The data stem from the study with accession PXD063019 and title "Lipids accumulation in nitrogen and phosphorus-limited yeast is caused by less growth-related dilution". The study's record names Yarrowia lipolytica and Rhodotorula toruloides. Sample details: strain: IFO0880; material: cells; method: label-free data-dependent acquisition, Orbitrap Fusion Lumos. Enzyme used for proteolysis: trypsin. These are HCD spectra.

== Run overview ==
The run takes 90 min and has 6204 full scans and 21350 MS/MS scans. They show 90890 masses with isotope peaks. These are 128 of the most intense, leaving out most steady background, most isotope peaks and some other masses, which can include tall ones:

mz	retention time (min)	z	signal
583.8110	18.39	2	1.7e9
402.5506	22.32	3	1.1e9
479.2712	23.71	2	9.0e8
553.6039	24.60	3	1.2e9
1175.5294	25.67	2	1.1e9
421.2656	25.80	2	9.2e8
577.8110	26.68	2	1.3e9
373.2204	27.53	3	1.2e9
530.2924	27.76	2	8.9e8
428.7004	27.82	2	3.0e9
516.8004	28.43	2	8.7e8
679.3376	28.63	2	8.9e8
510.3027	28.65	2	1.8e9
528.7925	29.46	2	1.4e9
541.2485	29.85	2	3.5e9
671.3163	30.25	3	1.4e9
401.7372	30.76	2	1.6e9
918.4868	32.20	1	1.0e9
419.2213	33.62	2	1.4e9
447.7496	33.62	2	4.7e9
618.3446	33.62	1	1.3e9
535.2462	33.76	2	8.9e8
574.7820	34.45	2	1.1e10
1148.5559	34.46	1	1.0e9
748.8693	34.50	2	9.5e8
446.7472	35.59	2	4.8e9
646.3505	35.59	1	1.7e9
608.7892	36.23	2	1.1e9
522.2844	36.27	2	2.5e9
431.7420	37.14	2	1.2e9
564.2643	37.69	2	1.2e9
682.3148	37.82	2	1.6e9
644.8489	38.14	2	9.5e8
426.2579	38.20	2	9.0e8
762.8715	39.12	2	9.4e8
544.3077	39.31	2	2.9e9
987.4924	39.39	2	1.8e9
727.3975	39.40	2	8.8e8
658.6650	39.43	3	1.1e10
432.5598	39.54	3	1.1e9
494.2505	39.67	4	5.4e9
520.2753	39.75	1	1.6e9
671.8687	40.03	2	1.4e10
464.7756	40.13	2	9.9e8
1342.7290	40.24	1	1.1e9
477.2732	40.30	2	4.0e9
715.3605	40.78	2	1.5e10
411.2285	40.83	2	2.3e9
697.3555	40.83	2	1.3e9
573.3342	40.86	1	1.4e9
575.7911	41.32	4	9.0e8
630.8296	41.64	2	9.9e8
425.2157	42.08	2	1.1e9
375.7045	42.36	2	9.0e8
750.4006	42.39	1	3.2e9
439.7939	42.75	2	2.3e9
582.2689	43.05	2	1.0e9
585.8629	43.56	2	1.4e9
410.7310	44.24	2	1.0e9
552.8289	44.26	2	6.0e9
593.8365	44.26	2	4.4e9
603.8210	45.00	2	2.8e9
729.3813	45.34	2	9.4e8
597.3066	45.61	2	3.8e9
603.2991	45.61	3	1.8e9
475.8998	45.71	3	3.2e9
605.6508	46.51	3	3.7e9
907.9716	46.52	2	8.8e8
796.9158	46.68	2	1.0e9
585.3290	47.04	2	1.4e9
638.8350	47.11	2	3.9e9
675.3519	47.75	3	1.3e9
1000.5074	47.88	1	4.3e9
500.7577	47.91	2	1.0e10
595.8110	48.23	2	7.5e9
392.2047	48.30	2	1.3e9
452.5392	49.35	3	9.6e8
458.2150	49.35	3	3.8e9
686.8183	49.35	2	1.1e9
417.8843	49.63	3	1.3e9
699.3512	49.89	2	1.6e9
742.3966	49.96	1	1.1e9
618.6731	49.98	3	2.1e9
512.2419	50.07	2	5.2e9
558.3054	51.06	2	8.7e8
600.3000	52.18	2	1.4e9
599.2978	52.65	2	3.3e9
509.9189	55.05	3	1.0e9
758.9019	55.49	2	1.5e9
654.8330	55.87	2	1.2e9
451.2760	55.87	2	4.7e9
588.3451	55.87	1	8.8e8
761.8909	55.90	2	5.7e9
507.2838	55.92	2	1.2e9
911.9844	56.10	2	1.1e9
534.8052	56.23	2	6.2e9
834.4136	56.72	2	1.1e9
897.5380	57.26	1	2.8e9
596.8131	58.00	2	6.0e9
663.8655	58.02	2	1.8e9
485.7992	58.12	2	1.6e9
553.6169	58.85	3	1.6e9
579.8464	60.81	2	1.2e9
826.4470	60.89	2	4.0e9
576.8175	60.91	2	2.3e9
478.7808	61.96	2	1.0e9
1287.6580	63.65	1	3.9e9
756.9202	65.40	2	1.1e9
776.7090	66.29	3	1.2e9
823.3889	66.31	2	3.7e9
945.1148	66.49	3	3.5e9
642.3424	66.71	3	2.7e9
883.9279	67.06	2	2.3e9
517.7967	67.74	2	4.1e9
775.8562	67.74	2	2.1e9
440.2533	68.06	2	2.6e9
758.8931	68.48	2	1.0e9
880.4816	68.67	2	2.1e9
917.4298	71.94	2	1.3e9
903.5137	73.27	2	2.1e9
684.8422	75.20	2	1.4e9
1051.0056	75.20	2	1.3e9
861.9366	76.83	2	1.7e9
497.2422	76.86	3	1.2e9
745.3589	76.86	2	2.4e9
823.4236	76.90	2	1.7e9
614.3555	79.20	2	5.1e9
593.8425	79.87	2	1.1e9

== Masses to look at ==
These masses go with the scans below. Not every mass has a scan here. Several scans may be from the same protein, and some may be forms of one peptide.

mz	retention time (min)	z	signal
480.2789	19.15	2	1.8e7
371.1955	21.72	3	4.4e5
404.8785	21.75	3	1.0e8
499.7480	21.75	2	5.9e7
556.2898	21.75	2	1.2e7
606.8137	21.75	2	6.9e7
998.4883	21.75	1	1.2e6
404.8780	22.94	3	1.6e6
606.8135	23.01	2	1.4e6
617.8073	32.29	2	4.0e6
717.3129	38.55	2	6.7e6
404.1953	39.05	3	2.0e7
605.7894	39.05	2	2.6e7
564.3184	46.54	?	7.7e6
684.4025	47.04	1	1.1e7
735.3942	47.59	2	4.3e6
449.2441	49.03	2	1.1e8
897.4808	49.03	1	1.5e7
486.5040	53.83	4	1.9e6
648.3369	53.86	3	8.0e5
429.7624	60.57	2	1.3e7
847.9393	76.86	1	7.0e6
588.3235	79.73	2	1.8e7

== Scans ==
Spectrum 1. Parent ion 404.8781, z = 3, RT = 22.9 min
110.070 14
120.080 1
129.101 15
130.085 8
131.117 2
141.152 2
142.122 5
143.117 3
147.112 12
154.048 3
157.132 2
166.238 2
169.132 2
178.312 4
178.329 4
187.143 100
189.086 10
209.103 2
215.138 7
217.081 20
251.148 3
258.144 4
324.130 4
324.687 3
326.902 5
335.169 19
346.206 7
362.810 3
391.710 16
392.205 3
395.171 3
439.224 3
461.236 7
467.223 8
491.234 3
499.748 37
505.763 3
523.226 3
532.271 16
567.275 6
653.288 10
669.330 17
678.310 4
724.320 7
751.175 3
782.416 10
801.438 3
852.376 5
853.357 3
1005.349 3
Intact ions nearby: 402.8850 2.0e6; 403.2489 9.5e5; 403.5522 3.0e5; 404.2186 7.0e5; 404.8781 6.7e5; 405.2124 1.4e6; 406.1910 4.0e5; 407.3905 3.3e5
Best hit: TISEIHADAQK
ID confidence: 0.99
Source protein: BY PROTMAP: gi|472587272|gb|EMS24771.1| translation initiation factor eIF-4F [Rhodosporidium toruloides NP11] gi|647401199|emb|CDR47281.1| RHTO0S14e01486g1_1 [Rhodosporidium toruloides] (FGENESH: predicted gene_2.561, A0A0K3CEB0)
Assignments:
imm H 110.070
y1-H2O 129.101
y1-NH3 130.085
y1 147.112
a2 187.143
int SE-CO 189.086
int HA 209.103
b2 215.138
int SE 217.081
int IH 251.148
y2-NH3 258.144
int HAD 324.130
y6++ 335.169
y3 346.206
y7++ 391.710
y4 461.236
int SEIH 467.223
y9-NH3++ 491.234
y9++ 499.748
y5 532.271
y6 669.330
y7 782.416

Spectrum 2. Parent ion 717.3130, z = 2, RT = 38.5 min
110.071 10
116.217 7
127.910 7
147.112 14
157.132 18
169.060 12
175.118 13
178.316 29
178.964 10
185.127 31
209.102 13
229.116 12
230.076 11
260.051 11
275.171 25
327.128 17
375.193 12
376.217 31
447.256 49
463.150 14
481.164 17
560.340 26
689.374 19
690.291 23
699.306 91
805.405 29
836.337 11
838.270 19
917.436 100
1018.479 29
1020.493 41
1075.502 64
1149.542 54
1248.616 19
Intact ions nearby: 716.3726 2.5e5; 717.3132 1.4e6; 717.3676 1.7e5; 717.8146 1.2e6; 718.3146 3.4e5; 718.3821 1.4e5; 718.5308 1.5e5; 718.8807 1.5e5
Best hit: EGGDGTC[Nethylmaleimide]EIATGAK
ID confidence: 0.99
Source protein: Proteophosphoglycan ppg4 (FGENESH: predicted gene_9.208, A0A0K3CP82)
Assignments:
y1 147.112
int IA-CO 157.132
b2-H2O 169.060
int IA 185.127
int GGD 230.076
y3 275.171
y4 376.217
y5 447.256
y6 560.340
y7 689.374
y8 917.436
y9 1018.479
y10 1075.502

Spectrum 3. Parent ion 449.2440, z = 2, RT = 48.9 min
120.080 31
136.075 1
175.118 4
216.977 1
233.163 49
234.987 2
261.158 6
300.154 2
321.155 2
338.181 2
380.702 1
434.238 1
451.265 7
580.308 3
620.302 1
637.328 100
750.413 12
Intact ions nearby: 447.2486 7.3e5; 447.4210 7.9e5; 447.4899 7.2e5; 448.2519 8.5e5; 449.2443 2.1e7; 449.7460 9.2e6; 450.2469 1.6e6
Best hit: FIGELYR
ID confidence: 0.99
Source protein: BY PROTMAP: gi|472587272|gb|EMS24771.1| translation initiation factor eIF-4F [Rhodosporidium toruloides NP11] gi|647401199|emb|CDR47281.1| RHTO0S14e01486g1_1 [Rhodosporidium toruloides] (FGENESH: predicted gene_2.561, A0A0K3CEB0)
Assignments:
imm F 120.080
imm Y 136.075
y1 175.118
a2 233.163
b2 261.158
int IGE 300.154
y2-NH3 321.155
y2 338.181
y3-NH3 434.238
y3 451.265
y4 580.308
y5-NH3 620.302
y5 637.328
y6 750.413

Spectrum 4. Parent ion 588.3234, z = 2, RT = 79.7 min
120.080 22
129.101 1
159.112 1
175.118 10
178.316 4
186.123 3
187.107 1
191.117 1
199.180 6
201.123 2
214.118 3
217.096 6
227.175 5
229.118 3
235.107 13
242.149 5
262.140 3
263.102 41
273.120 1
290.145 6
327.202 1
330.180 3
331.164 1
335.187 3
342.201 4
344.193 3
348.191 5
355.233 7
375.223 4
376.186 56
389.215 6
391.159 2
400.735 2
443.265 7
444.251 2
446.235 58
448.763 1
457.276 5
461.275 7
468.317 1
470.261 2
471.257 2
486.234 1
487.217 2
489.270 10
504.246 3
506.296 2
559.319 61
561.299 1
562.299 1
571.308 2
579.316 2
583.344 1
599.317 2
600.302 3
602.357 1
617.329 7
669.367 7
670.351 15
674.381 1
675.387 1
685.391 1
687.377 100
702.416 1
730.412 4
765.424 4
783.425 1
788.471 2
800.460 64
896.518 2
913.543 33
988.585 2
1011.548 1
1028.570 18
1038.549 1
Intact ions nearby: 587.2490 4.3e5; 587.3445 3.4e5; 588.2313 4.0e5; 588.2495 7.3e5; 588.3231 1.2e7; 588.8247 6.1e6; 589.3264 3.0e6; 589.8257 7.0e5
Best hit: FDLLQLGVDR
ID confidence: 0.99
Source protein: RHTO0S07e07514g1_1 (RHTO0S_07e07514g, A0A061B830)
Assignments:
imm F 120.080
y1 175.118
int LL-CO 199.180
int DL-CO 201.123
int LL 227.175
int DL 229.118
a2 235.107
int LQ 242.149
b2 263.102
y2-NH3 273.120
y2 290.145
y6-H2O++ 335.187
int DLL 342.201
y6++ 344.193
a3 348.191
int LLQ 355.233
b3 376.186
y3 389.215
y7++ 400.735
y4 446.235
y8-NH3++ 448.763
y8++ 457.276
a4 461.275
int LLQL 468.317
int DLLQ 470.261
b4-H2O 471.257
b4 489.270
y5 559.319
parent-H2O++ 579.316
b5-H2O 599.317
b5-NH3 600.302
b5 617.329
y6-H2O 669.367
y6-NH3 670.351
y6 687.377
a6 702.416
b6 730.412
y7 800.460
y8-NH3 896.518
y8 913.543
y9-NH3 1011.548
y9 1028.570

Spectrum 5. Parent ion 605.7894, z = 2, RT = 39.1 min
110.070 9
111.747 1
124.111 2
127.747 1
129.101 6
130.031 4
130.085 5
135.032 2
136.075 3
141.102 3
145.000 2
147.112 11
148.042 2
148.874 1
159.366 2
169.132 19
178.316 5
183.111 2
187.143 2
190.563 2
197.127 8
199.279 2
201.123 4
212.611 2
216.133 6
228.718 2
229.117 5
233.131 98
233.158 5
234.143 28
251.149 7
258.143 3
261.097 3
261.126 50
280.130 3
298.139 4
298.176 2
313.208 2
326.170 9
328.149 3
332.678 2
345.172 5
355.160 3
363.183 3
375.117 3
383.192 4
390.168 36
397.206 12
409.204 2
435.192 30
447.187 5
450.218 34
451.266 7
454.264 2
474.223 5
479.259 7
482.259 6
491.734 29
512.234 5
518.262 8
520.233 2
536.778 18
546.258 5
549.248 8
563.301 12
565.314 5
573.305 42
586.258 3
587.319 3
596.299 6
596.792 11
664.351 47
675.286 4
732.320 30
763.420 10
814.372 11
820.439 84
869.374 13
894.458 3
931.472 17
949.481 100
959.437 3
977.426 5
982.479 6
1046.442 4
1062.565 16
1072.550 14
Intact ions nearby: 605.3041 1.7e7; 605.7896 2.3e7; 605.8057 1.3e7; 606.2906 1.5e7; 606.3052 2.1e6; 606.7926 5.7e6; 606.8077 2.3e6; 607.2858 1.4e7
Best hit: LDLHGYDYSK
ID confidence: 0.99
Source protein: RHTO0S07e07514g1_1 (RHTO0S_07e07514g, A0A061B830)
Assignments:
imm H 110.070
y1-H2O 129.101
y1-NH3 130.085
imm Y 136.075
y1 147.112
a2 201.123
y2-H2O 216.133
b2 229.117
y2 234.143
y3 397.206
y7++ 435.192
a4 451.266
b4 479.259
y8++ 491.734
y4 512.234
y9++ 549.248
parent-H2O++ 596.792
y5 675.286
y6 732.320
b7 814.372
y7 869.374
b8-H2O 959.437
b8 977.426
b9-H2O 1046.442
Looks chimeric with: M[Oxidation]LEGVTISESK, 2+, precursor 605.30. Ions: b2 261.126, y3 363.183, b3 390.168, b4 447.187, y4 450.218, b5 546.258, y5 563.301, y6 664.351, y7 763.420, y8 820.439, y9 949.481, y10 1062.565

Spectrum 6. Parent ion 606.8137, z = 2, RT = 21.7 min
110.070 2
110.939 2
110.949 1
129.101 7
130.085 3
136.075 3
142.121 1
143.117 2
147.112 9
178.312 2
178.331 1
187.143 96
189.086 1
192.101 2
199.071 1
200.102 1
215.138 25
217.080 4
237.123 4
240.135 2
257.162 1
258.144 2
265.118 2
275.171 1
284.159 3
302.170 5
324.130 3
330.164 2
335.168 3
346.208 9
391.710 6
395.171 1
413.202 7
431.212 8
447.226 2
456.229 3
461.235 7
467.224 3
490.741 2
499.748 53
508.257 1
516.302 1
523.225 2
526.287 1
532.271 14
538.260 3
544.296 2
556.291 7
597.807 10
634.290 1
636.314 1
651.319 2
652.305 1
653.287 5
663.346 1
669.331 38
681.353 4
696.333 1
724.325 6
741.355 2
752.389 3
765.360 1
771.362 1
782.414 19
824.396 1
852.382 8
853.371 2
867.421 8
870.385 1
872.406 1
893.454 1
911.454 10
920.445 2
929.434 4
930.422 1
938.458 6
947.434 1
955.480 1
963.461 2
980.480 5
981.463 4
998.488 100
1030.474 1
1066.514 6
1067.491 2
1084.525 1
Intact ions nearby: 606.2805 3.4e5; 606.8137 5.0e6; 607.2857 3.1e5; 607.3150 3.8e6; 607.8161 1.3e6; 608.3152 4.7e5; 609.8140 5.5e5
Same neutral mass as scan 1, in a different charge state. The peaks in common include scan 1's y3, y4, y5, y6, y6++, y7, y7++ and y9++.
Best hit: TISEIHADAQK
ID confidence: 0.99
Source protein: BY PROTMAP: gi|472587272|gb|EMS24771.1| translation initiation factor eIF-4F [Rhodosporidium toruloides NP11] gi|647401199|emb|CDR47281.1| RHTO0S14e01486g1_1 [Rhodosporidium toruloides] (FGENESH: predicted gene_2.561, A0A0K3CEB0)
Assignments:
imm H 110.070
y1-H2O 129.101
y1-NH3 130.085
y1 147.112
a2 187.143
int SE-CO 189.086
int SE-H2O 199.071
int AQ 200.102
b2 215.138
int SE 217.080
y2-H2O 257.162
y2-NH3 258.144
y2 275.171
b3-H2O 284.159
b3 302.170
int HAD 324.130
int ISE 330.164
y6++ 335.168
y3 346.208
y7++ 391.710
b4-H2O 413.202
b4 431.212
y8-H2O++ 447.226
y8++ 456.229
y4 461.235
int SEIH 467.224
y9-H2O++ 490.741
y9++ 499.748
a5 516.302
b5-H2O 526.287
y5 532.271
b5 544.296
y10++ 556.291
parent-H2O++ 597.807
y6-H2O 651.319
y6-NH3 652.305
b6-H2O 663.346
y6 669.331
b6 681.353
b7 752.389
y7 782.414
b8 867.421
y8-H2O 893.454
y8 911.454
b9-H2O 920.445
b9 938.458
y9-H2O 980.480
y9-NH3 981.463
y9 998.488
b10 1066.514

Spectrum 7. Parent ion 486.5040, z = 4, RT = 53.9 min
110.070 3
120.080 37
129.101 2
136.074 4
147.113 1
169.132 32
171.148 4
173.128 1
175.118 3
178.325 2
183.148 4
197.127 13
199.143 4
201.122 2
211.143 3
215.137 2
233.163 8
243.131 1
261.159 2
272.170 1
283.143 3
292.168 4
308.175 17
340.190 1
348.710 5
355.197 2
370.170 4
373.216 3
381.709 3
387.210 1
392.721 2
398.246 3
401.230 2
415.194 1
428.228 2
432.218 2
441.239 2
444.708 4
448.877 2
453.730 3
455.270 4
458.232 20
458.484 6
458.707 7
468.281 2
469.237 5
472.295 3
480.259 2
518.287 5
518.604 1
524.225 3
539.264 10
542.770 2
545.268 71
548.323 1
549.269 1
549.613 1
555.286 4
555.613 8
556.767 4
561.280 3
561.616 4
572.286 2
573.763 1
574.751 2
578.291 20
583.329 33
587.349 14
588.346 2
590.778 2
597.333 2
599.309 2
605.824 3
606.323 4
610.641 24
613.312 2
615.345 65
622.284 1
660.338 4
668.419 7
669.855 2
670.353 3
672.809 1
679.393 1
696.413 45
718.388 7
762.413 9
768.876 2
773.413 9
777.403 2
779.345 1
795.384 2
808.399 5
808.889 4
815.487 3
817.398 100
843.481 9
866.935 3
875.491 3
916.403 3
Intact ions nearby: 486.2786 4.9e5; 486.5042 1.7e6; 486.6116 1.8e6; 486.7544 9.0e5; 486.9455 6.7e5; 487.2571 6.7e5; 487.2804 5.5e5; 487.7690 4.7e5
Best hit: LPVPAREPC[Nethylmaleimide]HMTLTPR
ID confidence: 0.95
Source protein: Proteophosphoglycan ppg4 (FGENESH: predicted gene_9.208, A0A0K3CP82)
Assignments:
imm H 110.070
y1 175.118
a2 183.148
b2 211.143
y2 272.170
y3 373.216
y7++ 428.228
y15++++ 458.232
y15++++ isotope 458.484
y13+++ 545.268
y14+++ 578.291
y5 587.349
y9++ 590.778
y15+++ 610.641
b10++ 613.312
y6 718.388
y12++ 768.876
int PAREPC[Nethylmaleimide] 779.345
y13-H2O++ 808.399
y13-NH3++ 808.889
y13++ 817.398
b8-NH3 843.481
y14++ 866.935

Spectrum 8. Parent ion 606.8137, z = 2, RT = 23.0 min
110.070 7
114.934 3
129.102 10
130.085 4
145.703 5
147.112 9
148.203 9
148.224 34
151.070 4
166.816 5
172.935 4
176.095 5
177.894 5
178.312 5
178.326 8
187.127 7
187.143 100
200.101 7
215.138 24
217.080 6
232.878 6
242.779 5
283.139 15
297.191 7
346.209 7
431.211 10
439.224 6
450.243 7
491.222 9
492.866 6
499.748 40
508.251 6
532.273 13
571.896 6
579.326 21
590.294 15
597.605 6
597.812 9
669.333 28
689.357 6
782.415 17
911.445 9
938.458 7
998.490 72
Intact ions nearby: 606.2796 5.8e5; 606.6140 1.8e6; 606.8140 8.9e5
Same precursor as scan 6. Recurring here: scan 6's b9, y1, y3, y5, y6, y7, y9 and y9++.
Best hit: TISEIHADAQK
ID confidence: 0.99
Source protein: BY PROTMAP: gi|472587272|gb|EMS24771.1| translation initiation factor eIF-4F [Rhodosporidium toruloides NP11] gi|647401199|emb|CDR47281.1| RHTO0S14e01486g1_1 [Rhodosporidium toruloides] (FGENESH: predicted gene_2.561, A0A0K3CEB0)
Assignments:
imm H 110.070
y1-H2O 129.102
y1-NH3 130.085
y1 147.112
a2 187.143
int AQ 200.101
b2 215.138
int SE 217.080
y3 346.209
b4 431.211
y9++ 499.748
y5 532.273
parent-H2O++ 597.812
y6 669.333
y7 782.415
b9 938.458
y9 998.490

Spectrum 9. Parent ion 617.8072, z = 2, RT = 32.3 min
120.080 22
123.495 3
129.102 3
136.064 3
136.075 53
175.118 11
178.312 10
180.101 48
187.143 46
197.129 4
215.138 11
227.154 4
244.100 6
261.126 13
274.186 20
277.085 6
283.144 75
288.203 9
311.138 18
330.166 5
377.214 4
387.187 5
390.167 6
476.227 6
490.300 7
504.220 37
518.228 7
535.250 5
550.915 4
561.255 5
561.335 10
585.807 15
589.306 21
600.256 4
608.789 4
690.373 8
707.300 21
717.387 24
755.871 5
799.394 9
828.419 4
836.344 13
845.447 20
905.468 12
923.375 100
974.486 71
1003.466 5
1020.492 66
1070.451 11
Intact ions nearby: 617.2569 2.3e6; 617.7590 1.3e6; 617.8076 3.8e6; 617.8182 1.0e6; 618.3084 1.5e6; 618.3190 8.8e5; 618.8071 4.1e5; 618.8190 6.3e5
Best hit: LM[Oxidation]EQVSNEIR
ID confidence: 0.99
Source protein: BY PROTMAP: gi|472587272|gb|EMS24771.1| translation initiation factor eIF-4F [Rhodosporidium toruloides NP11] gi|647401199|emb|CDR47281.1| RHTO0S14e01486g1_1 [Rhodosporidium toruloides] (FGENESH: predicted gene_2.561, A0A0K3CEB0)
Assignments:
y1 175.118
b2-CH4SO 197.129
b2 261.126
y2 288.203
b3 390.167
b4 518.228
parent-CH4SO++ 585.807
y6 717.387
y7-NH3 828.419
y7 845.447
y8 974.486
Looks chimeric with: TIDSQEALTTR, 2+, precursor 617.82. Ions: b2 215.138, b3 330.166, y3 377.214, y4 490.300, y5 561.335, y6 690.373, y8 905.468, y9 1020.492

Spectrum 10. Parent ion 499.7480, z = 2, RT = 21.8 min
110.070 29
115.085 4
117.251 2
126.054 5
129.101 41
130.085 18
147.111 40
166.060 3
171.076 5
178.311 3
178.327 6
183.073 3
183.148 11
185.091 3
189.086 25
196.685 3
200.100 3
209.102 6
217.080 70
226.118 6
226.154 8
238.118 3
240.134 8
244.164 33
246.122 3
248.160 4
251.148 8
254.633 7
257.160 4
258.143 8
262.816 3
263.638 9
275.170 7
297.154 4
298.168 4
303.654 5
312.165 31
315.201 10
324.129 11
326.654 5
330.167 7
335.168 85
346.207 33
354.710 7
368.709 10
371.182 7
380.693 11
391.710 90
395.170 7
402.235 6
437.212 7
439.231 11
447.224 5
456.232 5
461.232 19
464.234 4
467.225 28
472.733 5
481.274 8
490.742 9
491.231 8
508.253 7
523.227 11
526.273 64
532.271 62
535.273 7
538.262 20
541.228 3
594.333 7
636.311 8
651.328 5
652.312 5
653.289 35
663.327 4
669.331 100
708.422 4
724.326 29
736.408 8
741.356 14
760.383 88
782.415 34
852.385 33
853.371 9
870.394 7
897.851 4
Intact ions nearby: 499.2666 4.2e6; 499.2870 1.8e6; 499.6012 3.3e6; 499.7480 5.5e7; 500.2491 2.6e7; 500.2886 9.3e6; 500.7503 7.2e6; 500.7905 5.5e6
Compared with scan 1, the neutral mass is about 214.13 Da lighter. Recurring here: scan 1's y1, y3, y4, y5, y6, y6++, y7 and y7++.
Best hit: SEIHADAQK
ID confidence: 0.99
Source protein: BY PROTMAP: gi|472587272|gb|EMS24771.1| translation initiation factor eIF-4F [Rhodosporidium toruloides NP11] gi|647401199|emb|CDR47281.1| RHTO0S14e01486g1_1 [Rhodosporidium toruloides] (FGENESH: predicted gene_2.561, A0A0K3CEB0)
Assignments:
imm H 110.070
y1-H2O 129.101
y1-NH3 130.085
y1 147.111
a2 189.086
int HA 209.102
b2 217.080
int IH 251.148
y2-H2O 257.160
y2-NH3 258.143
y2 275.170
int HAD 324.129
y6-NH3++ 326.654
b3 330.167
y6++ 335.168
y3 346.207
y7++ 391.710
int HADA 395.170
int IHAD 437.212
a4 439.231
y8-H2O++ 447.224
y8++ 456.232
y4 461.232
b4 467.225
parent-H2O++ 490.742
parent-NH3++ 491.231
y5 532.271
b5 538.262
y6-H2O 651.328
y6-NH3 652.312
b6 653.289
y6 669.331
b7 724.326
y7 782.415
b8 852.385

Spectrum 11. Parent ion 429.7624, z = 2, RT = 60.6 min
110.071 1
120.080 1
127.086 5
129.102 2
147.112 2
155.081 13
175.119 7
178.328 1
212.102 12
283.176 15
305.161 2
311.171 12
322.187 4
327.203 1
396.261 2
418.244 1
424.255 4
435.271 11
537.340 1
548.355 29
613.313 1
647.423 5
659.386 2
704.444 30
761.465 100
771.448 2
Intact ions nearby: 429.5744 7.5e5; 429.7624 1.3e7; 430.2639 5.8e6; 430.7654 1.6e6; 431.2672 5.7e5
Best hit: PGGVLLFR
ID confidence: 0.99
Source protein: RHTO0S07e07514g1_1 (RHTO0S_07e07514g, A0A061B830)
Assignments:
imm F 120.080
a2 127.086
b2 155.081
y1 175.119
b3 212.102
a4 283.176
y2-NH3 305.161
b4 311.171
y2 322.187
int GGVL 327.203
a5 396.261
y3-NH3 418.244
b5 424.255
y3 435.271
b6 537.340
y4 548.355
y5 647.423
y6 704.444
y7 761.465

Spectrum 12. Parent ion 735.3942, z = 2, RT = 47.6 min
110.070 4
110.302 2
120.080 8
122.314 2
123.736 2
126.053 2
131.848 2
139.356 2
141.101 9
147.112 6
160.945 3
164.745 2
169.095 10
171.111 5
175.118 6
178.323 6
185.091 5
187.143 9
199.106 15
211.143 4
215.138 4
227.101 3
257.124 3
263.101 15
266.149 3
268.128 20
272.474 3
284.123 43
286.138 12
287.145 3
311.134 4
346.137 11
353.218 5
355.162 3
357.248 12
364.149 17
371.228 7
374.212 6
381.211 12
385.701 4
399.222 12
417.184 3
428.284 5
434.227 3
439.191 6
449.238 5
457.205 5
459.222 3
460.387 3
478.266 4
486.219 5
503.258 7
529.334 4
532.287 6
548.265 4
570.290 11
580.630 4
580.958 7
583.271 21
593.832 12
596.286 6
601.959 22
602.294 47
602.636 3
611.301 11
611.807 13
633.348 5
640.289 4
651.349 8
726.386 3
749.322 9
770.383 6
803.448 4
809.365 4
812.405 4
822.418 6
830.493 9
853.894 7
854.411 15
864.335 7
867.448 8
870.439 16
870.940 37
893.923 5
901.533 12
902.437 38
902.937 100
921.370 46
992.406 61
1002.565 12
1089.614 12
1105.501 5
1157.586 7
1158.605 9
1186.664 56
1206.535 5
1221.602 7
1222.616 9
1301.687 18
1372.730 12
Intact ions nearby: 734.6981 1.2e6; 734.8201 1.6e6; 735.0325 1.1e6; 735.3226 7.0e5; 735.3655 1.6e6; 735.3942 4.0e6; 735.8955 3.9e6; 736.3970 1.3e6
Best hit: PADPSTASTLTAPIK
ID confidence: 0.99
Source protein: Uncharacterized protein (FGENESH: predicted gene_1.2, A0A0K3CAG7)
Assignments:
a2 141.101
y1 147.112
b2 169.095
int PST-H2O 268.128
b3 284.123
int PST 286.138
y3 357.248
y4 428.284
y5 529.334
y12++ 593.832
b7 640.289
y13++ 651.349
parent-H2O++ 726.386
y8 830.493
y9 901.533
y10 1002.565
y11 1089.614
y12 1186.664
y13 1301.687
y14 1372.730

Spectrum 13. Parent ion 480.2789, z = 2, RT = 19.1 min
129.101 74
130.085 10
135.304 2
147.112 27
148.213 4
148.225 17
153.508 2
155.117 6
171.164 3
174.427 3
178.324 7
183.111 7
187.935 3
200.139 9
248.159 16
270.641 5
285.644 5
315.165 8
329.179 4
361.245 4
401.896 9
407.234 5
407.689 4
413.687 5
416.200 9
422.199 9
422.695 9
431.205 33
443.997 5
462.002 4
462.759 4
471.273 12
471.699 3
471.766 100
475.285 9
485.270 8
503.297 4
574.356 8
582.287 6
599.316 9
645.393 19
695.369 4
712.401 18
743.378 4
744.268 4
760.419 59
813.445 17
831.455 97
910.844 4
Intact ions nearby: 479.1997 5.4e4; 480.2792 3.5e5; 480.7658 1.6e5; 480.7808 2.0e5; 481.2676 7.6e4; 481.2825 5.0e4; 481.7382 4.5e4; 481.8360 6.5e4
Best hit: KADAVNLTK
ID confidence: 0.99
Source protein: BY PROTMAP: gi|472587272|gb|EMS24771.1| translation initiation factor eIF-4F [Rhodosporidium toruloides NP11] gi|647401199|emb|CDR47281.1| RHTO0S14e01486g1_1 [Rhodosporidium toruloides] (FGENESH: predicted gene_2.561, A0A0K3CEB0)
Assignments:
y1-H2O 129.101
y1-NH3 130.085
y1 147.112
b2-NH3 183.111
b2 200.139
y2 248.159
b3 315.165
int NLT 329.179
y3 361.245
parent-H2O++ 471.273
parent-NH3++ 471.766
y4 475.285
b5 485.270
y5 574.356
b6-NH3 582.287
b6 599.316
y6 645.393
b7-NH3 695.369
b7 712.401
y7 760.419
b8 813.445
y8 831.455

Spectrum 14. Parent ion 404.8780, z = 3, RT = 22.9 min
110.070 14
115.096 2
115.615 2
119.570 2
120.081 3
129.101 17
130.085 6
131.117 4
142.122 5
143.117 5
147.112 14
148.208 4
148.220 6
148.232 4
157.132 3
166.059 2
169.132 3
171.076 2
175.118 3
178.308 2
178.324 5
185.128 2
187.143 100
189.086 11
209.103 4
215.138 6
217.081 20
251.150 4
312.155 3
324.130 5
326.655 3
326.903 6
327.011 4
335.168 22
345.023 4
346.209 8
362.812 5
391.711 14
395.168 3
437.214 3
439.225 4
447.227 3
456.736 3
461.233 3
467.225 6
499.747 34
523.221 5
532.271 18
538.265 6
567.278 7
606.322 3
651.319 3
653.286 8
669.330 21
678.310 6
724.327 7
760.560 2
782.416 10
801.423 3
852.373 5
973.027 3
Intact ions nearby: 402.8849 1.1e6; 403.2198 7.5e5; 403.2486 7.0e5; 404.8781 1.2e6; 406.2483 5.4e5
The same precursor as scan 1 and at about the same time. The peaks in common include scan 1's y3, y4, y5, y6, y6++, y7, y7++ and y9++.
Best hit: TISEIHADAQK
ID confidence: 0.99
Source protein: BY PROTMAP: gi|472587272|gb|EMS24771.1| translation initiation factor eIF-4F [Rhodosporidium toruloides NP11] gi|647401199|emb|CDR47281.1| RHTO0S14e01486g1_1 [Rhodosporidium toruloides] (FGENESH: predicted gene_2.561, A0A0K3CEB0)
Assignments:
imm H 110.070
y1-H2O 129.101
y1-NH3 130.085
y1 147.112
a2 187.143
int SE-CO 189.086
int HA 209.103
b2 215.138
int SE 217.081
int IH 251.150
int HAD 324.130
y6-NH3++ 326.655
y6++ 335.168
y3 346.209
y7++ 391.711
int HADA 395.168
int IHAD 437.214
y8-H2O++ 447.227
y4 461.233
int SEIH 467.225
y9++ 499.747
y5 532.271
y6-H2O 651.319
y6 669.330
y7 782.416

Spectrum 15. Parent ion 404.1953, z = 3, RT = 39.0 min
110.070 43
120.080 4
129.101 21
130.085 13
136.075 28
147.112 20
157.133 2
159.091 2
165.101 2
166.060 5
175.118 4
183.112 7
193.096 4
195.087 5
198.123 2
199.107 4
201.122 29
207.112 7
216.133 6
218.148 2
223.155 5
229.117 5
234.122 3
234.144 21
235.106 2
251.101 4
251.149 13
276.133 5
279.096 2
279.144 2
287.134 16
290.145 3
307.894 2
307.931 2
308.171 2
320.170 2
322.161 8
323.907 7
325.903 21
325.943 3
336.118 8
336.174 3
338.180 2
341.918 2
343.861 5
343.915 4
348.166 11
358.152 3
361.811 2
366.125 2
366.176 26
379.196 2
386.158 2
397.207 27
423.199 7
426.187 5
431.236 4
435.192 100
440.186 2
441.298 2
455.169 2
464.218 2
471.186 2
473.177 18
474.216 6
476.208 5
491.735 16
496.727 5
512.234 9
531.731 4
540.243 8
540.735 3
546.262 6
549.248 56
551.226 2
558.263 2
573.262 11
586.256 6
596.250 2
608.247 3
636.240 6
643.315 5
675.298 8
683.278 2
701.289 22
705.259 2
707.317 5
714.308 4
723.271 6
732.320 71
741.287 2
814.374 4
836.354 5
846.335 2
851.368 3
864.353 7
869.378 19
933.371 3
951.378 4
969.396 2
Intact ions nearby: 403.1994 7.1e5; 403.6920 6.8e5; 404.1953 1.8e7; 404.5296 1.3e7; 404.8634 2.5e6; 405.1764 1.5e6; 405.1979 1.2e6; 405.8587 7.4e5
The same neutral mass as scan 5, in a different charge state and at about the same time. Shared peaks include scan 5's y3, y4, y5, y6, y7, y7++, y8++ and y9++.
Best hit: LDLHGYDYSK
ID confidence: 0.99
Source protein: RHTO0S07e07514g1_1 (RHTO0S_07e07514g, A0A061B830)
Assignments:
imm H 110.070
y1-H2O 129.101
y1-NH3 130.085
imm Y 136.075
y1 147.112
int HG 195.087
y3++ 199.107
a2 201.122
y2-H2O 216.133
int LH-CO 223.155
b2 229.117
y2 234.144
int YS 251.101
int LH 251.149
int YD 279.096
int LHG 308.171
int GYD 336.118
y6-NH3++ 358.152
int DLH 366.176
y3-H2O 379.196
y3 397.207
int DLHG 423.199
y7-H2O++ 426.187
y7++ 435.192
int HGYD 473.177
y8++ 491.735
y4 512.234
y9-H2O++ 540.243
y9-NH3++ 540.735
y9++ 549.248
y5 675.298
y6-H2O 714.308
y6 732.320
b7 814.374
y7-H2O 851.368
y7 869.378

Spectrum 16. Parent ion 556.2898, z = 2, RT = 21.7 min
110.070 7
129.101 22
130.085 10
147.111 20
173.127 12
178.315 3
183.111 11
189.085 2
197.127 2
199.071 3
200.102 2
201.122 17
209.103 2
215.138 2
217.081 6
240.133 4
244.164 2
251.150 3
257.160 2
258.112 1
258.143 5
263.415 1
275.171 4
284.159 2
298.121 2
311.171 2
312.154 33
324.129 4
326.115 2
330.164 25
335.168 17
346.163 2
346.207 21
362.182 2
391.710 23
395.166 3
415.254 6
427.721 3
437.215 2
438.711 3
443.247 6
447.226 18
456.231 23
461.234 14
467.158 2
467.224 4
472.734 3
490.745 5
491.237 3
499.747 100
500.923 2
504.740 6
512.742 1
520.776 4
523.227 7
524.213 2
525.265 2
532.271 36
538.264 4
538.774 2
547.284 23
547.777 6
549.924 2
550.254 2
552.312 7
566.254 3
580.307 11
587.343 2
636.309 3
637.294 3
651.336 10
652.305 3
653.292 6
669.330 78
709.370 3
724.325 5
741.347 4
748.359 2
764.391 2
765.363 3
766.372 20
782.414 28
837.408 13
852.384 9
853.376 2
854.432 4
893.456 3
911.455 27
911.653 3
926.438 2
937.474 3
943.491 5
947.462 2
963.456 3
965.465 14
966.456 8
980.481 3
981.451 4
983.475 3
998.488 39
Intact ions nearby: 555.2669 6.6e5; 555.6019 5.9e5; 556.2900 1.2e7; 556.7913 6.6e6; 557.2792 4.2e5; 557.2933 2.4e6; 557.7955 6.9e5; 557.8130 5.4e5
Against scan 14, this peptide measures about 101.05 Da lighter. The peaks in common include scan 14's y3, y4, y5, y6, y6++, y7, y7++ and y9++.
Best hit: ISEIHADAQK
ID confidence: 0.99
Source protein: BY PROTMAP: gi|472587272|gb|EMS24771.1| translation initiation factor eIF-4F [Rhodosporidium toruloides NP11] gi|647401199|emb|CDR47281.1| RHTO0S14e01486g1_1 [Rhodosporidium toruloides] (FGENESH: predicted gene_2.561, A0A0K3CEB0)
Assignments:
imm H 110.070
y1-H2O 129.101
y1-NH3 130.085
y1 147.111
a2 173.127
b2-H2O 183.111
int SE-CO 189.085
int SE-H2O 199.071
int AQ 200.102
b2 201.122
int HA 209.103
int SE 217.081
int IH 251.150
y2-H2O 257.160
y2-NH3 258.143
y2 275.171
b3-H2O 312.154
int HAD 324.129
b3 330.164
y6++ 335.168
y3 346.207
y7++ 391.710
int HADA 395.166
a4 415.254
int IHAD 437.215
b4 443.247
y8-H2O++ 447.226
y8++ 456.231
y4 461.234
int SEIH 467.224
y9-H2O++ 490.745
y9-NH3++ 491.237
y9++ 499.747
y5 532.271
parent-H2O++ 547.284
parent-NH3++ 547.777
a5 552.312
b5 580.307
y6-NH3 652.305
y6 669.330
b7-H2O 748.359
b7 766.372
y7 782.414
b8 837.408
y8 911.455
a9 937.474
b9-H2O 947.462
b9 965.465
y9-H2O 980.481
y9-NH3 981.451
y9 998.488

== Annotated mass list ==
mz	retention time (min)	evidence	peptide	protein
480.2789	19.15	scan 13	KADAVNLTK	BY PROTMAP: gi|472587272|gb|EMS24771.1| translation initiation factor eIF-4F [Rhodosporidium toruloides NP11] gi|647401199|emb|CDR47281.1| RHTO0S14e01486g1_1 [Rhodosporidium toruloides] (A0A0K3CEB0)
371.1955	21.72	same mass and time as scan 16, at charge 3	ISEIHADAQK	BY PROTMAP: gi|472587272|gb|EMS24771.1| translation initiation factor eIF-4F [Rhodosporidium toruloides NP11] gi|647401199|emb|CDR47281.1| RHTO0S14e01486g1_1 [Rhodosporidium toruloides] (A0A0K3CEB0)
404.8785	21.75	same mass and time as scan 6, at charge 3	TISEIHADAQK	BY PROTMAP: gi|472587272|gb|EMS24771.1| translation initiation factor eIF-4F [Rhodosporidium toruloides NP11] gi|647401199|emb|CDR47281.1| RHTO0S14e01486g1_1 [Rhodosporidium toruloides] (A0A0K3CEB0)
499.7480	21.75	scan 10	SEIHADAQK	BY PROTMAP: gi|472587272|gb|EMS24771.1| translation initiation factor eIF-4F [Rhodosporidium toruloides NP11] gi|647401199|emb|CDR47281.1| RHTO0S14e01486g1_1 [Rhodosporidium toruloides] (A0A0K3CEB0)
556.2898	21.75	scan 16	ISEIHADAQK	BY PROTMAP: gi|472587272|gb|EMS24771.1| translation initiation factor eIF-4F [Rhodosporidium toruloides NP11] gi|647401199|emb|CDR47281.1| RHTO0S14e01486g1_1 [Rhodosporidium toruloides] (A0A0K3CEB0)
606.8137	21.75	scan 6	TISEIHADAQK	BY PROTMAP: gi|472587272|gb|EMS24771.1| translation initiation factor eIF-4F [Rhodosporidium toruloides NP11] gi|647401199|emb|CDR47281.1| RHTO0S14e01486g1_1 [Rhodosporidium toruloides] (A0A0K3CEB0)
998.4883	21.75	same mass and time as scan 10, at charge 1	SEIHADAQK	BY PROTMAP: gi|472587272|gb|EMS24771.1| translation initiation factor eIF-4F [Rhodosporidium toruloides NP11] gi|647401199|emb|CDR47281.1| RHTO0S14e01486g1_1 [Rhodosporidium toruloides] (A0A0K3CEB0)
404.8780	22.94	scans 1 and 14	TISEIHADAQK	BY PROTMAP: gi|472587272|gb|EMS24771.1| translation initiation factor eIF-4F [Rhodosporidium toruloides NP11] gi|647401199|emb|CDR47281.1| RHTO0S14e01486g1_1 [Rhodosporidium toruloides] (A0A0K3CEB0)
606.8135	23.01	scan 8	TISEIHADAQK	BY PROTMAP: gi|472587272|gb|EMS24771.1| translation initiation factor eIF-4F [Rhodosporidium toruloides NP11] gi|647401199|emb|CDR47281.1| RHTO0S14e01486g1_1 [Rhodosporidium toruloides] (A0A0K3CEB0)
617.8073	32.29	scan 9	LM[Oxidation]EQVSNEIR	BY PROTMAP: gi|472587272|gb|EMS24771.1| translation initiation factor eIF-4F [Rhodosporidium toruloides NP11] gi|647401199|emb|CDR47281.1| RHTO0S14e01486g1_1 [Rhodosporidium toruloides] (A0A0K3CEB0)
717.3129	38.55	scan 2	EGGDGTC[Nethylmaleimide]EIATGAK	Proteophosphoglycan ppg4 (A0A0K3CP82)
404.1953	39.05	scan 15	LDLHGYDYSK	RHTO0S07e07514g1_1 (A0A061B830)
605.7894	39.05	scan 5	LDLHGYDYSK	RHTO0S07e07514g1_1 (A0A061B830)
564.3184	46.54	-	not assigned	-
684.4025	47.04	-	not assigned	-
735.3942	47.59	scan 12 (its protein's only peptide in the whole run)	PADPSTASTLTAPIK	Uncharacterized protein (A0A0K3CAG7) (rests on one peptide)
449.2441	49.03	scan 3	FIGELYR	BY PROTMAP: gi|472587272|gb|EMS24771.1| translation initiation factor eIF-4F [Rhodosporidium toruloides NP11] gi|647401199|emb|CDR47281.1| RHTO0S14e01486g1_1 [Rhodosporidium toruloides] (A0A0K3CEB0)
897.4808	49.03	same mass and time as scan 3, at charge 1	FIGELYR	BY PROTMAP: gi|472587272|gb|EMS24771.1| translation initiation factor eIF-4F [Rhodosporidium toruloides NP11] gi|647401199|emb|CDR47281.1| RHTO0S14e01486g1_1 [Rhodosporidium toruloides] (A0A0K3CEB0)
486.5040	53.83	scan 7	LPVPAREPC[Nethylmaleimide]HMTLTPR	Proteophosphoglycan ppg4 (A0A0K3CP82)
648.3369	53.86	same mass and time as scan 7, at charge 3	LPVPAREPC[Nethylmaleimide]HMTLTPR	Proteophosphoglycan ppg4 (A0A0K3CP82)
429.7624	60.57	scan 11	PGGVLLFR	RHTO0S07e07514g1_1 (A0A061B830)
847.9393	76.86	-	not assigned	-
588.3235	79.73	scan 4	FDLLQLGVDR	RHTO0S07e07514g1_1 (A0A061B830)

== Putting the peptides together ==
- Scans 1, 3, 6, 8, 9, 10, 13, 14 and 16: 6 peptides of BY PROTMAP: gi|472587272|gb|EMS24771.1| translation initiation factor eIF-4F [Rhodosporidium toruloides NP11] gi|647401199|emb|CDR47281.1| RHTO0S14e01486g1_1 [Rhodosporidium toruloides] (FGENESH: predicted gene_2.561, A0A0K3CEB0). These scans cover residues 1211-1220, 1319-1325, 1422-1432 and 1646-1654 of its 1744 residues.
- Scans 2 and 7: 2 peptides of Proteophosphoglycan ppg4 (FGENESH: predicted gene_9.208, A0A0K3CP82). These scans cover residues 249-264 and 403-416 of its 459 residues.
- Scans 4, 5, 11 and 15: 3 peptides of RHTO0S07e07514g1_1 (RHTO0S_07e07514g, A0A061B830). These scans cover residues 179-188, 257-264 and 427-436 of its 472 residues.